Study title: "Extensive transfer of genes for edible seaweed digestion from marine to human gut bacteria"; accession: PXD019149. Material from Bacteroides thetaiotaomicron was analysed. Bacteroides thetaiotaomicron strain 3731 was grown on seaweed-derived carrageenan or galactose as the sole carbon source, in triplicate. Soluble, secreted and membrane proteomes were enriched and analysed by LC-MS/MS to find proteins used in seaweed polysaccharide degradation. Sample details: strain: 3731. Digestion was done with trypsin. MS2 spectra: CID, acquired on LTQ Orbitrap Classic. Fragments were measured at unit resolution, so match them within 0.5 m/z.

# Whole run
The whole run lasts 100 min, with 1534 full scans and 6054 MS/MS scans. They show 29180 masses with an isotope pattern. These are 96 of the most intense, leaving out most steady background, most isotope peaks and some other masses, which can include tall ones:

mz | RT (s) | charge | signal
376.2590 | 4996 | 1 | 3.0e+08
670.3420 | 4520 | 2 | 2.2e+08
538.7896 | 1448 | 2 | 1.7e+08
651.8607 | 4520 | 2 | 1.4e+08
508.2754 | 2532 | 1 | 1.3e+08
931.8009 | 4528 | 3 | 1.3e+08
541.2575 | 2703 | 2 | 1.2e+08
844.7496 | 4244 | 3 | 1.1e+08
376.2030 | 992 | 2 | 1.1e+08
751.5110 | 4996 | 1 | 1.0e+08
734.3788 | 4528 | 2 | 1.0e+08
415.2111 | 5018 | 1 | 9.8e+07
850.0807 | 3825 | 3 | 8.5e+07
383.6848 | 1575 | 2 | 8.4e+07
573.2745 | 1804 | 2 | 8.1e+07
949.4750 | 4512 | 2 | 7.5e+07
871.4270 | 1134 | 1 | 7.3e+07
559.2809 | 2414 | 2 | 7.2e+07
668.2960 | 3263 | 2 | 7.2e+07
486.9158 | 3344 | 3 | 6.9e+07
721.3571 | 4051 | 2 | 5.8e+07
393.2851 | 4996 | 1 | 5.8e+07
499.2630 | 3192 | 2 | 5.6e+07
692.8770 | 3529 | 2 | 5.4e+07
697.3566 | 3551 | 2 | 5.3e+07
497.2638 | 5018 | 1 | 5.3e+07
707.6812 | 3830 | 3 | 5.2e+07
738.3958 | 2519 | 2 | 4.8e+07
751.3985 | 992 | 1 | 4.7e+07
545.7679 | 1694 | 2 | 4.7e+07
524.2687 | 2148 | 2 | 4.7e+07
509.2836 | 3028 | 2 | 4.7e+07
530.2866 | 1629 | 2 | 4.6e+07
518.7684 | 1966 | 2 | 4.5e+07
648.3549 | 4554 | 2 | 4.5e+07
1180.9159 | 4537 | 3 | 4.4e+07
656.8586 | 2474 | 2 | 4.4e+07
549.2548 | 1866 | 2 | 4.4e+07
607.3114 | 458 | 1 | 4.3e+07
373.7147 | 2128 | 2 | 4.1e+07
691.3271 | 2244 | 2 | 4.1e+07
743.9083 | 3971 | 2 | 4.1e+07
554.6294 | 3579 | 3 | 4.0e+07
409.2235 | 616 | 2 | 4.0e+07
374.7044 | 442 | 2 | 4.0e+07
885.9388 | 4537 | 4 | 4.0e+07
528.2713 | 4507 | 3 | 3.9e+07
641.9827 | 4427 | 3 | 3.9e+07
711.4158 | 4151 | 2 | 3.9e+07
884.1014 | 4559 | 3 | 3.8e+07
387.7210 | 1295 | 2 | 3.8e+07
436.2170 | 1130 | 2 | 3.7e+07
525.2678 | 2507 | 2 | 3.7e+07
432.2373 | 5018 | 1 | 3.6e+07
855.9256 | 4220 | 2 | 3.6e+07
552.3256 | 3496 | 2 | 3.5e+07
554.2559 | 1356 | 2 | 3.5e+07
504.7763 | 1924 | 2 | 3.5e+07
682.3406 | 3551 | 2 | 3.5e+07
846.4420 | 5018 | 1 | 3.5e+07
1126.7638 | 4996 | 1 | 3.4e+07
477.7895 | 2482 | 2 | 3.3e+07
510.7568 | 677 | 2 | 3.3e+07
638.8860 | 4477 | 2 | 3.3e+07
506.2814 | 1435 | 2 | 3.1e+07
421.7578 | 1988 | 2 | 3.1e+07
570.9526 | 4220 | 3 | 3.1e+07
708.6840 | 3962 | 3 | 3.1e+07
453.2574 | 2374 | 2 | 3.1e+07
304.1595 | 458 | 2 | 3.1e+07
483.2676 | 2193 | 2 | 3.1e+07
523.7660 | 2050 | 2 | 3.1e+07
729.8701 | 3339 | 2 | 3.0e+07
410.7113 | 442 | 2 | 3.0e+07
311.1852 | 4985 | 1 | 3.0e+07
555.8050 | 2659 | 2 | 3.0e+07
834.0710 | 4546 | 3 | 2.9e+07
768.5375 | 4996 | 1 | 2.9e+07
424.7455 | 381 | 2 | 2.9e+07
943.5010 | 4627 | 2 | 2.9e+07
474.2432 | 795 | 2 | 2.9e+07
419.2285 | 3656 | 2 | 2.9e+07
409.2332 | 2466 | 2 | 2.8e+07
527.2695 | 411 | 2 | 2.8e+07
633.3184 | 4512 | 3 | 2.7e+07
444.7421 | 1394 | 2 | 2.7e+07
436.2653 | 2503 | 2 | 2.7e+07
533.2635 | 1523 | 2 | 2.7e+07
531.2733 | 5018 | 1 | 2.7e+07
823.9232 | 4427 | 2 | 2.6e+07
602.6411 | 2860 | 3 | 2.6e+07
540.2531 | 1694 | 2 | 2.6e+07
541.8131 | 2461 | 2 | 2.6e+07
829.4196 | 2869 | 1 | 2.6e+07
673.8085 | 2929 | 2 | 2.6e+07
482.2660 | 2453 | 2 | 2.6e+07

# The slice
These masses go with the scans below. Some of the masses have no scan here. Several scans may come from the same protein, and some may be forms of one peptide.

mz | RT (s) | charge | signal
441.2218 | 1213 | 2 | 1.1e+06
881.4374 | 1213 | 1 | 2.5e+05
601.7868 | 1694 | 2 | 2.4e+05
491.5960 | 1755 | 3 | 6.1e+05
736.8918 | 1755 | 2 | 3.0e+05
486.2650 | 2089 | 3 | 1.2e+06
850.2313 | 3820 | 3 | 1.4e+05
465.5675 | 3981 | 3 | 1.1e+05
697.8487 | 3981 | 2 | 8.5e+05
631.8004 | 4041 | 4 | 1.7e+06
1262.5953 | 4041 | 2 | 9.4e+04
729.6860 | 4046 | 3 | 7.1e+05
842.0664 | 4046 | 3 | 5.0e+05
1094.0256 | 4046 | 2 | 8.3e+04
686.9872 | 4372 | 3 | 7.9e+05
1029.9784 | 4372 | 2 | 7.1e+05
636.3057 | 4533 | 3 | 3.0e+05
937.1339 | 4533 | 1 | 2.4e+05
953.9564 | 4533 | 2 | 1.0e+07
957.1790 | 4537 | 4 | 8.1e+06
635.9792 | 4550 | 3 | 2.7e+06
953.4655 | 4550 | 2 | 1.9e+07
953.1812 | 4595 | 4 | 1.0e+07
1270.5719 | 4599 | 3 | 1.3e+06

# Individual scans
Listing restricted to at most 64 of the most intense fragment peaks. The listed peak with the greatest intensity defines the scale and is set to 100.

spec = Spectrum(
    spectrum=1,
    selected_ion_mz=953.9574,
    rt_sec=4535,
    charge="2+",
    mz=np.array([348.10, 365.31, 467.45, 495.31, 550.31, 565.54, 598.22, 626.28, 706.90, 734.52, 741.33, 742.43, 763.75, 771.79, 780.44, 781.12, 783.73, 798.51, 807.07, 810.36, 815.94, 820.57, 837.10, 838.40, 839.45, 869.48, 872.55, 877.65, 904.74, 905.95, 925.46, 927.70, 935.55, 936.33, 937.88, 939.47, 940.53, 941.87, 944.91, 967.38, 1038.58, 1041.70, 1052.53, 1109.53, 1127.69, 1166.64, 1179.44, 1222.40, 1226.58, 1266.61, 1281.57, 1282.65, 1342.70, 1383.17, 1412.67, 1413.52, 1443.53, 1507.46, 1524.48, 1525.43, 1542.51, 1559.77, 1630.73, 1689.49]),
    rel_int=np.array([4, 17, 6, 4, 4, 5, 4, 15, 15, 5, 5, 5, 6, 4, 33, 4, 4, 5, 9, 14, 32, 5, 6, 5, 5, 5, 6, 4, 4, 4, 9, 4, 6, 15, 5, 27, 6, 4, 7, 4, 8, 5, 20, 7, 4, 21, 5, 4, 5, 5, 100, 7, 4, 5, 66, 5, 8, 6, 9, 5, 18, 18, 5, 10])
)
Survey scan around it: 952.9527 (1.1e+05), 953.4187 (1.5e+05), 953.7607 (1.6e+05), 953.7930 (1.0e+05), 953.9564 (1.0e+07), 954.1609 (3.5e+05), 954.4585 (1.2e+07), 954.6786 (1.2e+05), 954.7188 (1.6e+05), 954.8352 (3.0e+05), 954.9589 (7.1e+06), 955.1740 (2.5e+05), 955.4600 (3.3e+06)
Assignment: YLAFMN(deam)NIENMTVFAK 98%
From: Rubrerythrin (rbr, A0A0P0FUT1)
Assigned peaks: 365.31 y(3), 495.31 b(4), 598.22 a(5), 626.28 b(5), 706.90 y(12)++, 741.33 b(6), 780.44 y(13)++, 807.07 y(14)-H2O++, 810.36 y(7), 815.94 y(14)++, 838.40 b(7)-NH3, 872.55 y(15)++, 939.47 y(8), 944.91 parent-H2O++, 1052.53 y(9), 1166.64 y(10), 1281.57 y(11), 1282.65 y(11) isotope, 1342.70 b(11), 1412.67 y(12), 1413.52 y(12) isotope, 1443.53 b(12), 1524.48 b(13)-H2O, 1525.43 b(13)-H2O isotope, 1542.51 b(13), 1559.77 y(13), 1630.73 y(14), 1689.49 b(14)

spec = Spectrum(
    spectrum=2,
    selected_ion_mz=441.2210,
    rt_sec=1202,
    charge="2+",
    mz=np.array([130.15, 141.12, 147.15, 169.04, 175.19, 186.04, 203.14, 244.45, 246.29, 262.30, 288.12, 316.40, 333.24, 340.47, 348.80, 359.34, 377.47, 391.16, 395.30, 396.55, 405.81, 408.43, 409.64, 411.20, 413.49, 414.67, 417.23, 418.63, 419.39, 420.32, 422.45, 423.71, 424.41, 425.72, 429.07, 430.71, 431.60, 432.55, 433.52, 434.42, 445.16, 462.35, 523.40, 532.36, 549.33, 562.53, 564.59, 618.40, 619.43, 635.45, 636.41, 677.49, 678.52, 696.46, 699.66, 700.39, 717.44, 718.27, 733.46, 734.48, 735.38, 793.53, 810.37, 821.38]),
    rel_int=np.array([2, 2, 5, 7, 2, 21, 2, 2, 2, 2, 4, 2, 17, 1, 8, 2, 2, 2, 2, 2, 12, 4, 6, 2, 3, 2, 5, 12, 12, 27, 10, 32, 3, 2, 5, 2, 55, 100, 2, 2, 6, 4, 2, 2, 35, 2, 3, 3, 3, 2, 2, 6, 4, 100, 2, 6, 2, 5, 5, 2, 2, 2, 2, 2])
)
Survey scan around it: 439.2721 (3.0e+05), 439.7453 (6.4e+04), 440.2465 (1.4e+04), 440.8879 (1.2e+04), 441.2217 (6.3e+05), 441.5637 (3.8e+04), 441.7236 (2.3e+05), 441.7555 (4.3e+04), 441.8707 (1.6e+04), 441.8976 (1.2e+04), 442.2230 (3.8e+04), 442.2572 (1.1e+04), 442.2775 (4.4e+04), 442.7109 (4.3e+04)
Assignment: ANFESSVK 99%
From: SRPBCC family protein (KQP68_04915, A0ABD7U7N4)
Assigned peaks: 147.15 y(1), 169.04 b(2)-NH3, 186.04 b(2), 333.24 b(3) or y(3), 348.80 y(6)++, 405.81 y(7)++, 420.32 y(4), 432.55 parent-H2O++, 445.16 b(4)-NH3, 462.35 b(4), 549.33 y(5), 618.40 b(6)-H2O, 696.46 y(6), 718.27 b(7)-NH3, 735.38 b(7)

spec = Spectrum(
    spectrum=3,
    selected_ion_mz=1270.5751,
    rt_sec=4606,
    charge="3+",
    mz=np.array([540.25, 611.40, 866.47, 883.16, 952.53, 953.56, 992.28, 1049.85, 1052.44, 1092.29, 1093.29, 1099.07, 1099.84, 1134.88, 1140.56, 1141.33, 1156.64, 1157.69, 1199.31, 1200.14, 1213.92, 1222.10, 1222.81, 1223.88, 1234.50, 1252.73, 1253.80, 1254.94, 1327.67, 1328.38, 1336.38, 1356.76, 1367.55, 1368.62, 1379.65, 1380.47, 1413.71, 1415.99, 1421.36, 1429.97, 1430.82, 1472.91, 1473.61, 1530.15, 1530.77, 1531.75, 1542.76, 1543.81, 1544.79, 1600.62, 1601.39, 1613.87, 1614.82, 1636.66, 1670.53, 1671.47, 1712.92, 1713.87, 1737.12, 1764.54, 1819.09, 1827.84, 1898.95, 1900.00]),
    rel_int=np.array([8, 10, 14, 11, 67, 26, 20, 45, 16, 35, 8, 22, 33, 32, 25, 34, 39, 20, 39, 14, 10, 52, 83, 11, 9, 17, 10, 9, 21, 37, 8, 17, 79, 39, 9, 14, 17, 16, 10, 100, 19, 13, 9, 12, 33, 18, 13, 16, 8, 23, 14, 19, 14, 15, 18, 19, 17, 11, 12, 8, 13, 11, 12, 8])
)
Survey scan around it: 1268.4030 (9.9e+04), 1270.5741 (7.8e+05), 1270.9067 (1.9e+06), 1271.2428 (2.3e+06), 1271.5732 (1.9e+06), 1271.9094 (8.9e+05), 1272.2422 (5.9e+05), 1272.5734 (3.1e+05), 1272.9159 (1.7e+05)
Assignment: AAAAGEHEEWSLDYPHFADVAEQEGFPMIAAMYR 99%
From: Rubrerythrin (rbr, A0A0P0FUT1)
Assigned peaks: 540.25 y(4), 611.40 y(5), 866.47 b(9), 883.16 b(16)++, 952.53 y(8), 953.56 y(8) isotope, 992.28 b(18)++, 1049.85 b(19)++, 1052.44 b(10), 1092.29 y(19)++, 1099.07 b(20)++, 1134.88 b(21)++, 1140.56 y(20)++, 1156.64 y(10), 1157.69 y(10) isotope, 1199.31 b(22)++, 1222.10 y(21)++, 1234.50 b(12)-H2O, 1252.73 b(12), 1253.80 b(12) isotope, 1336.38 y(23)++, 1367.55 b(13), 1368.62 b(13) isotope, 1379.65 y(24)++, 1413.71 y(12), 1429.97 b(26)++, 1472.91 y(25)++, 1530.77 b(14), 1531.75 b(14) isotope, 1542.76 y(13), 1543.81 b(28)++, 1600.62 b(29)++, 1613.87 y(14), 1614.82 y(14) isotope, 1670.53 y(28)++, 1712.92 y(15), 1713.87 y(15) isotope, 1737.12 b(32)++, 1827.84 y(16), 1898.95 y(17), 1900.00 y(17) isotope

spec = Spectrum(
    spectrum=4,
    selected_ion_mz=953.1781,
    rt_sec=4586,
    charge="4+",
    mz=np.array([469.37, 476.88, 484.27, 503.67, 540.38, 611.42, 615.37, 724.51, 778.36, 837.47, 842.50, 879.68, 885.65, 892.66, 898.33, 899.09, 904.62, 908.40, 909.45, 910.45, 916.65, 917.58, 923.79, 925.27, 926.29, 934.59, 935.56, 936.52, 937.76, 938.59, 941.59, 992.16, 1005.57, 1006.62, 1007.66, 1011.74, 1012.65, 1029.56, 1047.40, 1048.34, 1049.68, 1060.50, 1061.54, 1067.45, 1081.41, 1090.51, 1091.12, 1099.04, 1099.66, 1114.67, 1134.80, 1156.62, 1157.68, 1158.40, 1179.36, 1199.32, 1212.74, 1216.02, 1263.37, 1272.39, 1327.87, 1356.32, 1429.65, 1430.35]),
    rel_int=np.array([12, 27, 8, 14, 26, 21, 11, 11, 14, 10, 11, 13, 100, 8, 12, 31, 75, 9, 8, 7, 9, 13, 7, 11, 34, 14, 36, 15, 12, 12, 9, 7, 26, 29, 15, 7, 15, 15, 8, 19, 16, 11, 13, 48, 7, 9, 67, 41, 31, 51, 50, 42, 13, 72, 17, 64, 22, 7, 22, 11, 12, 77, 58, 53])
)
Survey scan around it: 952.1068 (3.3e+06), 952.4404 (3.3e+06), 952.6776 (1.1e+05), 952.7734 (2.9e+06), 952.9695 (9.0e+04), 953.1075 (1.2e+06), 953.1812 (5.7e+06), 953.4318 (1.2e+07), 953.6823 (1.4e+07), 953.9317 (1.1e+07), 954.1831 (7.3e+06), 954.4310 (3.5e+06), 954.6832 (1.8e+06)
Same neutral mass as scan 3, at another charge and at about the same time. Recurring here: scan 3's b(19)++, b(20)++, b(21)++, b(22)++, b(26)++, y(4), y(5) and y(10).
Assignment: AAAAGEHEEWSLDYPHFADVAEQEGFPMIAAMYR 90%
From: Rubrerythrin (rbr, A0A0P0FUT1)
Assigned peaks: 469.37 y(3), 476.88 y(8)++, 540.38 y(4), 611.42 y(5), 724.51 y(6), 837.47 y(7)-H2O, 885.65 b(24)+++, 904.62 b(25)+++, 934.59 y(8)-H2O, 992.16 b(18)++, 1049.68 b(19)++, 1067.45 b(29)+++, 1091.12 b(30)+++, 1099.04 b(20)++, 1099.66 y(9), 1134.80 b(21)++, 1156.62 y(10), 1157.68 y(10) isotope, 1158.40 b(32)+++, 1199.32 b(22)++, 1263.37 b(23)++, 1327.87 b(24)++, 1356.32 b(25)++, 1429.65 b(26)++

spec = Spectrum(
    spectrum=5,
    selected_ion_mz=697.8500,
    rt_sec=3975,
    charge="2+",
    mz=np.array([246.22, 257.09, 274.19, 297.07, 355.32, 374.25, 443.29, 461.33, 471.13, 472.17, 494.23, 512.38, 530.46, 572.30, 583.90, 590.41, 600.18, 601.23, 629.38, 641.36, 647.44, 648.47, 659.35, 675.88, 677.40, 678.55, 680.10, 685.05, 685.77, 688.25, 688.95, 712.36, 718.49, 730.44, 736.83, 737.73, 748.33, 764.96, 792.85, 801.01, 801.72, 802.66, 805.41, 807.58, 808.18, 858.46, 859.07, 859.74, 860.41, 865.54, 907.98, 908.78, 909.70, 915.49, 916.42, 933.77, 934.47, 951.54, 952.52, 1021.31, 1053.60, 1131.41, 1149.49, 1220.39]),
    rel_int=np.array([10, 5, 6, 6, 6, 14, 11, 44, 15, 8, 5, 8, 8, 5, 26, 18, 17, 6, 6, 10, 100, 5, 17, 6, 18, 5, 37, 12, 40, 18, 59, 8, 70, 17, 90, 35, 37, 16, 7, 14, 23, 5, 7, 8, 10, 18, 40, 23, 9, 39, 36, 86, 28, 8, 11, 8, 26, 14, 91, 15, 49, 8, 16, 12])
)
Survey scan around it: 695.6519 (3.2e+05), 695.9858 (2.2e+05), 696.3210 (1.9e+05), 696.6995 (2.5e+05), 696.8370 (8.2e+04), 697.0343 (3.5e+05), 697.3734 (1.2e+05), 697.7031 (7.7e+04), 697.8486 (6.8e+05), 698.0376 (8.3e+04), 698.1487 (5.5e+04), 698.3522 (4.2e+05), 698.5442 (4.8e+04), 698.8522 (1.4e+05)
Assignment: N(deam)LLTSFAGESQAR 99%
From: Rubrerythrin (rbr, A0A0P0FUT1)
Assigned peaks: 246.22 y(2), 374.25 y(3), 443.29 b(4), 461.33 y(4), 512.38 b(5)-H2O, 530.46 b(5), 572.30 y(5)-H2O, 583.90 y(11)++, 590.41 y(5), 629.38 y(6)-H2O, 647.44 y(6), 648.47 y(6) isotope, 659.35 b(6)-H2O, 677.40 b(6), 678.55 b(6) isotope, 688.95 parent-H2O++, 718.49 y(7), 730.44 b(7)-H2O, 748.33 b(7), 805.41 b(8), 865.54 y(8), 934.47 b(9), 952.52 y(9), 1053.60 y(10)

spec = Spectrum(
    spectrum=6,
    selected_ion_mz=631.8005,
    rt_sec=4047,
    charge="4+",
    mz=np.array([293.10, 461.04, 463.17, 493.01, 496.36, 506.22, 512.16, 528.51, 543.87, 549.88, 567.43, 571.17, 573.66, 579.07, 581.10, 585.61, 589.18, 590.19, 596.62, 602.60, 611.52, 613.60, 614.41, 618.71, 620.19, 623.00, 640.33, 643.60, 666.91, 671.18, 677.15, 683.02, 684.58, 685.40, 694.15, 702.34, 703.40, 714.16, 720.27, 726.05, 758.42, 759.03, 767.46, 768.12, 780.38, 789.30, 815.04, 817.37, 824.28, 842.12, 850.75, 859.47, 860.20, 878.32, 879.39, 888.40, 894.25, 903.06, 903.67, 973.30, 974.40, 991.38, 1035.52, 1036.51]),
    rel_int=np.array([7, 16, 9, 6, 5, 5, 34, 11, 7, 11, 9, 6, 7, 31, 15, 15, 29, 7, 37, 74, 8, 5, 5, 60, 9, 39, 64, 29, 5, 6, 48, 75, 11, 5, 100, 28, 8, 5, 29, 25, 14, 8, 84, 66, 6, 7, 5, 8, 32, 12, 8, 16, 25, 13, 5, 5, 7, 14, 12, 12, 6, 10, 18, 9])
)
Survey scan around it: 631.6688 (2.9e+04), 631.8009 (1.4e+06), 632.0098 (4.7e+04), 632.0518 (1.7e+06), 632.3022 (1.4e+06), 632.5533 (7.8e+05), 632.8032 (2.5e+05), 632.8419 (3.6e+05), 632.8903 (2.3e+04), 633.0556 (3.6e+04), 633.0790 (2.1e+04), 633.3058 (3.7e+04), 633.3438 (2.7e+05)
Assignment: EGYEQISAIFTETADQEKEHAK 99%
From: Rubrerythrin (rbr, A0A0P0FUT1)
Assigned peaks: 461.04 b(4)-H2O, 463.17 y(12)+++, 512.16 y(13)+++, 528.51 y(9)++, 549.88 y(14)+++, 579.07 y(10)++, 589.18 b(5)-H2O, 602.60 y(16)+++, 620.19 b(11)++, 640.33 y(17)+++, 643.60 y(11)++, 683.02 y(18)+++, 694.15 y(12)++, 702.34 b(6)-H2O, 703.40 b(6)-H2O isotope, 720.27 b(6), 758.42 y(13)-H2O++, 767.46 y(13)++, 789.30 b(7)-H2O, 824.28 y(14)++, 859.47 y(15)++, 878.32 b(8), 879.39 b(8) isotope, 903.06 y(16)++, 991.38 b(9)

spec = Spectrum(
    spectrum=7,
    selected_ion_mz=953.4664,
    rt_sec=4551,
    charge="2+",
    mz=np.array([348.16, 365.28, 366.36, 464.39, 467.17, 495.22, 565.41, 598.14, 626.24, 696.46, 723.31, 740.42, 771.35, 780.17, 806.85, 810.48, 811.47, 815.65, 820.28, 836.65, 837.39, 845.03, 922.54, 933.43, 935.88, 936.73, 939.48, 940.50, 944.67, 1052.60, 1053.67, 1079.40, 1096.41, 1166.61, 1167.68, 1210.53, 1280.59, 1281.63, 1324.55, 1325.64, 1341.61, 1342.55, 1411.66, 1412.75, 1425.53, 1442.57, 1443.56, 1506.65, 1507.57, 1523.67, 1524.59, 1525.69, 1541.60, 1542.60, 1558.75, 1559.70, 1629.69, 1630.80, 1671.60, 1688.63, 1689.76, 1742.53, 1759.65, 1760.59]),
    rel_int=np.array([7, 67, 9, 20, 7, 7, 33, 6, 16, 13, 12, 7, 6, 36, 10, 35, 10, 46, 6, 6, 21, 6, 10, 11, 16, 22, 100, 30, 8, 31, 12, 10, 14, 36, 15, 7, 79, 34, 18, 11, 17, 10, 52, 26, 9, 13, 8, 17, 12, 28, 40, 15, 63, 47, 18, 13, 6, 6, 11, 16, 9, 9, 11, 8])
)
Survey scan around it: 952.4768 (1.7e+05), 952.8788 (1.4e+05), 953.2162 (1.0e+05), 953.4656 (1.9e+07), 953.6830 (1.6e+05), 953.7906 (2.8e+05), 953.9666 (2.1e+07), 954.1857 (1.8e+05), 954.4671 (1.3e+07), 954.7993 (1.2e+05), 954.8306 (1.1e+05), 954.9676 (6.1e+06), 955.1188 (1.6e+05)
Relative to scan 1, the neutral mass is about 0.98 Da lighter. Shared peaks include that scan's b(5), y(3), y(7), y(8), y(9), y(10), y(13)++ and y(14)++.
Assignment: YLAFMNNIENMTVFAK 99%
From: Rubrerythrin (rbr, A0A0P0FUT1)
Assigned peaks: 365.28 y(3), 366.36 y(3) isotope, 464.39 y(4), 467.17 a(4), 495.22 b(4), 565.41 y(5), 626.24 b(5), 696.46 y(6), 723.31 b(6)-NH3, 740.42 b(6), 780.17 y(13)++, 810.48 y(7), 811.47 y(7) isotope, 815.65 y(14)++, 837.39 b(7)-NH3, 922.54 y(8)-NH3, 939.48 y(8), 940.50 y(8) isotope, 944.67 parent-H2O++, 1052.60 y(9), 1053.67 y(9) isotope, 1096.41 b(9), 1166.61 y(10), 1167.68 y(10) isotope, 1210.53 b(10), 1280.59 y(11), 1281.63 y(11) isotope, 1324.55 b(11)-NH3, 1325.64 b(11)-NH3 isotope, 1341.61 b(11), 1342.55 b(11) isotope, 1411.66 y(12), 1412.75 y(12) isotope, 1442.57 b(12), 1443.56 b(12) isotope, 1523.67 b(13)-H2O, 1541.60 b(13), 1542.60 b(13) isotope, 1558.75 y(13), 1559.70 y(13) isotope, 1629.69 y(14), 1630.80 y(14) isotope

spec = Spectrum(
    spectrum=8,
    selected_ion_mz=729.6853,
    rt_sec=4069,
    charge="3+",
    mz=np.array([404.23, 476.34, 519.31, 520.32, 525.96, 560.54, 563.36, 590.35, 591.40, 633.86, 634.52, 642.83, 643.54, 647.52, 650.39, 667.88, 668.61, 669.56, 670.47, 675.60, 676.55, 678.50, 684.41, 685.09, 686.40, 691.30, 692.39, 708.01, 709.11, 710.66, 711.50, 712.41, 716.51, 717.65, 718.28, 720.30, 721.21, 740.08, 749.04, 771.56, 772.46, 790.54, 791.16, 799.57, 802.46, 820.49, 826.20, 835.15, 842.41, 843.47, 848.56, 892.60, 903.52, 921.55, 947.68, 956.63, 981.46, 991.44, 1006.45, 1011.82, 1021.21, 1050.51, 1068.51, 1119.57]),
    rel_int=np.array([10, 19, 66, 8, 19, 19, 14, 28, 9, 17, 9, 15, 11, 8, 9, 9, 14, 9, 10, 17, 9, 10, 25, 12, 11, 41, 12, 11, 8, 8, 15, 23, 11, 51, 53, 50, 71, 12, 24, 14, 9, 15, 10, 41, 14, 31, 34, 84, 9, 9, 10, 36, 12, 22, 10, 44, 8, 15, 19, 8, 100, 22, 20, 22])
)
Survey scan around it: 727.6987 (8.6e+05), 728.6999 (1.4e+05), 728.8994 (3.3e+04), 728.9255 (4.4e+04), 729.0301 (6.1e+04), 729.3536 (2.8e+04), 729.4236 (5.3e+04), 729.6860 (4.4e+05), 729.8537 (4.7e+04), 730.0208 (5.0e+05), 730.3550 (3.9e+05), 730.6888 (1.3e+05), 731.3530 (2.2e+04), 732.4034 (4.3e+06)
Assignment: KEGYEQISAIFTETADQEK 99%
From: Rubrerythrin (rbr, A0A0P0FUT1)
Assigned peaks: 404.23 y(3), 519.31 y(4), 520.32 y(4) isotope, 560.54 b(10)++, 590.35 y(5), 633.86 b(11)++, 670.47 y(12)++, 684.41 b(12)++, 691.30 y(6), 692.39 y(6) isotope, 749.04 b(13)++, 799.57 b(14)++, 820.49 y(7), 826.20 b(15)-H2O++, 835.15 b(15)++, 848.56 b(7), 892.60 b(16)++, 921.55 y(8), 956.63 b(17)++, 1006.45 b(9), 1021.21 b(18)++, 1068.51 y(9), 1119.57 b(10)

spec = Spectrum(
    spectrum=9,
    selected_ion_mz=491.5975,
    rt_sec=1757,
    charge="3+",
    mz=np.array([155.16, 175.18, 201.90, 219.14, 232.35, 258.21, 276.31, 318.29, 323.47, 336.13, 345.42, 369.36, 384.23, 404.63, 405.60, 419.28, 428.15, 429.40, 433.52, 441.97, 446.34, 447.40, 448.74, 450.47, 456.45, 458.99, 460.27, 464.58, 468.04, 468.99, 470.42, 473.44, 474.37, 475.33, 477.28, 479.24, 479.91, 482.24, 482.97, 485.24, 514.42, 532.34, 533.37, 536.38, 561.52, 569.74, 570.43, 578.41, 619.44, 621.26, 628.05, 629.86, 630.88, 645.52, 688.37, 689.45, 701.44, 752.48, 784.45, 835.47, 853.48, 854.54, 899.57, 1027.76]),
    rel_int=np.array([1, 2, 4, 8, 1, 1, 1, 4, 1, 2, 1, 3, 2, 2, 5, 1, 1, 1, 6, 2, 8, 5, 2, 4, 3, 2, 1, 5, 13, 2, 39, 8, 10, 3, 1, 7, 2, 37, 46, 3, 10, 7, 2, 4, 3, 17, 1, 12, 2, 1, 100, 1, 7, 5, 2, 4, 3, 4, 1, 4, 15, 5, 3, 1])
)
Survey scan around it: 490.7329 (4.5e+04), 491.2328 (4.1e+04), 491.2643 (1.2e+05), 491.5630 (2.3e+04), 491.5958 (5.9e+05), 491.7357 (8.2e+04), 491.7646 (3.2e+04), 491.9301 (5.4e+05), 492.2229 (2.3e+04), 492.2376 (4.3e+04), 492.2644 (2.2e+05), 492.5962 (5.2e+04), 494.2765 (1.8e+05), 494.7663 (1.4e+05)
Assignment: AM(ox)VQKPLQDGLEK 99%
From: SRPBCC family protein (KQP68_04915, A0ABD7U7N4)
Assigned peaks: 219.14 b(2), 318.29 b(3), 450.47 y(8)++, 468.04 y(12)+++, 514.42 y(9)++ or b(9)++, 561.52 y(5), 569.74 y(10)-H2O++ or y(10)-NH3++, 578.41 y(10)++, 628.05 y(11)++, 689.45 y(6), 701.44 y(12)++, 899.57 y(8)

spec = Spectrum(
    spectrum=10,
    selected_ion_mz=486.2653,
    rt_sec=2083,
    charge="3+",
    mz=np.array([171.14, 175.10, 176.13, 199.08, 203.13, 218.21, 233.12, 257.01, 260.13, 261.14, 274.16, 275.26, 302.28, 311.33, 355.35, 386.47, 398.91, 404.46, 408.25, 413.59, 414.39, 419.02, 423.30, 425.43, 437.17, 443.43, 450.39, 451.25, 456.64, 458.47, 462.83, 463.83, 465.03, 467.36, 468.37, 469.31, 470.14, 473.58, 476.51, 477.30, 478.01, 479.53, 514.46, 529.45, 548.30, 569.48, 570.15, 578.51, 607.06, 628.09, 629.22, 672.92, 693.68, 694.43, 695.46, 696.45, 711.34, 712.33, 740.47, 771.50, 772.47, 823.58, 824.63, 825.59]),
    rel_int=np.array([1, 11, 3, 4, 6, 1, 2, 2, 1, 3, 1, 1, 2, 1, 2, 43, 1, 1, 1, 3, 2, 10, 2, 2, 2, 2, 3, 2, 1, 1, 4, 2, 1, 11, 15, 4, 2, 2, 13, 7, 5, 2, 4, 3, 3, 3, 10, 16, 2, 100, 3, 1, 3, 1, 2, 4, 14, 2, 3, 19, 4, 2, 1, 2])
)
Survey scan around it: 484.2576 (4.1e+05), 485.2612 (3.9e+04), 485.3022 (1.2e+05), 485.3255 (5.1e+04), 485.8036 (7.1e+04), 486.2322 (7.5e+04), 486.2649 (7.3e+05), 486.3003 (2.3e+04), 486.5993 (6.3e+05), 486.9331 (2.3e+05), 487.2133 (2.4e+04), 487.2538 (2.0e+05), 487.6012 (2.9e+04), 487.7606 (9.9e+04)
Compared with scan 9, the neutral mass is about 16.00 Da lighter. Shared peaks include scan 9's y(8)++, y(10)++ and y(11)++. Shifted by that mass, divided by the ion's charge: that scan's b(2) to 203.13, b(3) to 302.28, y(12)++ to 693.68.
Assignment: AMVQKPLQDGLEK 80%; alternatively none of these 20%
From: SRPBCC family protein (KQP68_04915, A0ABD7U7N4), if the peptide is right
Assigned peaks: 175.10 a(2), 203.13 b(2), 302.28 b(3), 419.02 y(11)+++, 450.39 y(8)++, 514.46 y(9)++, 570.15 y(10)-NH3++, 578.51 y(10)++, 628.09 y(11)++, 693.68 y(12)++

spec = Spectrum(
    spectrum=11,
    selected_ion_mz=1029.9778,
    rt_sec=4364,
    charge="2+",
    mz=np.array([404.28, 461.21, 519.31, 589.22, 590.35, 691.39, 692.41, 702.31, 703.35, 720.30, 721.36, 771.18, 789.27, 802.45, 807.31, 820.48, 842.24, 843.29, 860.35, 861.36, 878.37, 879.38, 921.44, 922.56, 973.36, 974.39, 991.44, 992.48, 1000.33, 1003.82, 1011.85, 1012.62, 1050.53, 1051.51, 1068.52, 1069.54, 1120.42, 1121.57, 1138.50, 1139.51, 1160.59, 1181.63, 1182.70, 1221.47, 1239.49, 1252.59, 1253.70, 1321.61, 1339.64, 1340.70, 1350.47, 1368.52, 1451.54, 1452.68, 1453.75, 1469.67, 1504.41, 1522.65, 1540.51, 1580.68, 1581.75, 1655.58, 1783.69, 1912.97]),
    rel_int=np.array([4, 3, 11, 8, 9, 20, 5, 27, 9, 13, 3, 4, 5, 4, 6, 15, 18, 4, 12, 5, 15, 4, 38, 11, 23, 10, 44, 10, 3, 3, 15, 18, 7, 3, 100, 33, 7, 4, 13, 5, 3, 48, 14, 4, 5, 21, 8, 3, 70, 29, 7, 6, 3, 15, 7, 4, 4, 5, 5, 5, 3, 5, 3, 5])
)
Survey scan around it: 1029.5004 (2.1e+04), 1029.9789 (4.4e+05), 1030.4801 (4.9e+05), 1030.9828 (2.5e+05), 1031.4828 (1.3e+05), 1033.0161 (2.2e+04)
Against scan 8, this peptide measures about 128.09 Da lighter. The peaks in common include that scan's y(3), y(4), y(5), y(6), y(7), y(8) and y(9). Shifted by that mass: that scan's b(7) to 720.30 (b(6) here), b(9) to 878.37 (b(8) here), b(10) to 991.44 (b(9) here).
Assignment: EGYEQISAIFTETADQEK 99%
From: Rubrerythrin (rbr, A0A0P0FUT1)
Assigned peaks: 404.28 y(3), 461.21 b(4)-H2O, 519.31 y(4), 589.22 b(5)-H2O, 590.35 y(5), 691.39 y(6), 702.31 b(6)-H2O, 720.30 b(6), 721.36 b(6) isotope, 789.27 b(7)-H2O, 802.45 y(7)-H2O, 807.31 b(7), 820.48 y(7), 860.35 b(8)-H2O, 878.37 b(8), 879.38 b(8) isotope, 921.44 y(8), 922.56 y(8) isotope, 973.36 b(9)-H2O, 974.39 b(9)-H2O isotope, 991.44 b(9), 992.48 b(9) isotope, 1050.53 y(9)-H2O, 1068.52 y(9), 1069.54 y(9) isotope, 1120.42 b(10)-H2O, 1138.50 b(10), 1139.51 b(10) isotope, 1181.63 y(10), 1182.70 y(10) isotope, 1221.47 b(11)-H2O, 1239.49 b(11), 1252.59 y(11), 1253.70 y(11) isotope, 1321.61 y(12)-H2O, 1339.64 y(12), 1340.70 y(12) isotope, 1350.47 b(12)-H2O, 1368.52 b(12), 1451.54 b(13)-H2O, 1452.68 y(13), 1453.75 y(13) isotope, 1469.67 b(13), 1522.65 b(14)-H2O, 1580.68 y(14), 1581.75 y(14) isotope, 1783.69 b(16)

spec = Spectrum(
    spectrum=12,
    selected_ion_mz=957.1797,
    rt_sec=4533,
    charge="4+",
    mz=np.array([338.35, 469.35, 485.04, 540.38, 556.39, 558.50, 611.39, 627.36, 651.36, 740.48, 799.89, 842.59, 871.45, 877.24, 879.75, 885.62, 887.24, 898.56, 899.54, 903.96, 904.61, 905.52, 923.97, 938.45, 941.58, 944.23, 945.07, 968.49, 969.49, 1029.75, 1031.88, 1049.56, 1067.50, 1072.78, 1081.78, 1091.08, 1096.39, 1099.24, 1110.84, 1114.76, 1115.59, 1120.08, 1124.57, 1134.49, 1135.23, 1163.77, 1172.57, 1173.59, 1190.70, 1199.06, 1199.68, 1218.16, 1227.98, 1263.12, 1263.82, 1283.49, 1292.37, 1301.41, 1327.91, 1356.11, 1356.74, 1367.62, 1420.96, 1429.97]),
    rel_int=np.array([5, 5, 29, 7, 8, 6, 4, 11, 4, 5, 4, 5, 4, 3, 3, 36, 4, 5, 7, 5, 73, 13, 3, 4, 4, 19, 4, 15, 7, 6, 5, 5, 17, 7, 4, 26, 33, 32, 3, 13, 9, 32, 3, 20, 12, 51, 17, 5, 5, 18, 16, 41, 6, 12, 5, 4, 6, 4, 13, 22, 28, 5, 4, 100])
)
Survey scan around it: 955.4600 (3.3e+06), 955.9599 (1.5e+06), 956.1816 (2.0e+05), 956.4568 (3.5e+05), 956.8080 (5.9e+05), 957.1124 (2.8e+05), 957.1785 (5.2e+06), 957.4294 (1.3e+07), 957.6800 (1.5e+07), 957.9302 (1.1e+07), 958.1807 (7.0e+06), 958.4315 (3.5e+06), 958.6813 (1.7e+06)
Relative to scan 3, this peptide measures about 15.99 Da heavier. Shared peaks include that scan's b(13), b(19)++, b(20)++, b(21)++, b(22)++ and b(26)++. Moved by the same mass: that scan's y(4) to 556.39, y(5) to 627.36, y(8) to 968.49, y(10) to 1172.57.
Assignment: AAAAGEHEEWSLDYPHFADVAEQEGFPMIAAM(ox)YR 55%; alternatively AAAAGEHEEWSLDYPHFADVAEQEGFPM(ox)IAAMYR 45%
Localization is not certain.
From: Rubrerythrin (rbr, A0A0P0FUT1)
Assigned peaks (best match): 338.35 y(2), 485.04 y(8)++ or y(3), 556.39 y(4), 627.36 y(5), 651.36 y(11)++, 740.48 y(6), 871.45 y(7), 885.62 b(24)+++, 904.61 b(25)+++, 968.49 y(8), 969.49 y(8) isotope, 1049.56 b(19)++, 1067.50 b(29)+++ or y(27)-H2O+++, 1091.08 y(19)-H2O++ or b(30)+++, 1099.24 b(20)++, 1114.76 b(31)+++, 1115.59 y(9), 1134.49 b(21)++, 1163.77 b(32)+++, 1172.57 y(10), 1173.59 y(10) isotope, 1199.06 b(22)++, 1218.16 b(33)+++, 1263.12 b(23)++, 1327.91 b(24)++, 1356.11 b(25)++, 1367.62 b(13), 1429.97 b(26)++

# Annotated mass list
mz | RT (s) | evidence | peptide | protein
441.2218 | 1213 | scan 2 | ANFESSVK | SRPBCC family protein (A0ABD7U7N4)
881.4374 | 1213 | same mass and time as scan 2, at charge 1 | ANFESSVK | SRPBCC family protein (A0ABD7U7N4)
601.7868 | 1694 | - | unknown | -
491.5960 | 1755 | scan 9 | AM(ox)VQKPLQDGLEK | SRPBCC family protein (A0ABD7U7N4)
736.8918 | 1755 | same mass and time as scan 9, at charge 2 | AM(ox)VQKPLQDGLEK | SRPBCC family protein (A0ABD7U7N4)
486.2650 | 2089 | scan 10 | AMVQKPLQDGLEK (uncertain) | SRPBCC family protein (A0ABD7U7N4), if the peptide is right
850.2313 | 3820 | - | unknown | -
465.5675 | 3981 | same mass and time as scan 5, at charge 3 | N(deam)LLTSFAGESQAR | rbr
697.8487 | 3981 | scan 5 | N(deam)LLTSFAGESQAR | rbr
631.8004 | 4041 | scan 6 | EGYEQISAIFTETADQEKEHAK | rbr
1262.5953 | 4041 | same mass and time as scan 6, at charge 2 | EGYEQISAIFTETADQEKEHAK | rbr
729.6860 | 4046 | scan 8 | KEGYEQISAIFTETADQEK | rbr
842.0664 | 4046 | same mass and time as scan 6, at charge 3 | EGYEQISAIFTETADQEKEHAK | rbr
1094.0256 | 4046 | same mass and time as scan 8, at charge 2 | KEGYEQISAIFTETADQEK | rbr
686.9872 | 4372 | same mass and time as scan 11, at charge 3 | EGYEQISAIFTETADQEK | rbr
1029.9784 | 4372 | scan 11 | EGYEQISAIFTETADQEK | rbr
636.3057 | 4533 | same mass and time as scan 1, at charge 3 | YLAFMN(deam)NIENMTVFAK | rbr
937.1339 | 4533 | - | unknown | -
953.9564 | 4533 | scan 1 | YLAFMN(deam)NIENMTVFAK | rbr
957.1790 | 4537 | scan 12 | AAAAGEHEEWSLDYPHFADVAEQEGFPMIAAM(ox)YR (site uncertain) | rbr
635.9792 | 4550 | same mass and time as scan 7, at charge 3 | YLAFMNNIENMTVFAK | rbr
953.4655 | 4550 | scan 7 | YLAFMNNIENMTVFAK | rbr
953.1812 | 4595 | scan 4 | AAAAGEHEEWSLDYPHFADVAEQEGFPMIAAMYR | rbr
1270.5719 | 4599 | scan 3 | AAAAGEHEEWSLDYPHFADVAEQEGFPMIAAMYR | rbr

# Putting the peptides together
- Scans 1, 3, 4, 5, 6, 7, 8, 11 and 12: 6 peptides of Rubrerythrin (rbr, A0A0P0FUT1). These scans cover residues 13-25, 37-59, 90-123 and 136-151 of its 192 residues.
- Scans 2 and 9: 2 peptides of SRPBCC family protein (KQP68_04915, A0ABD7U7N4). These scans cover residues 2-9 and 114-126 of its 136 residues. Scan 10 may belong here too.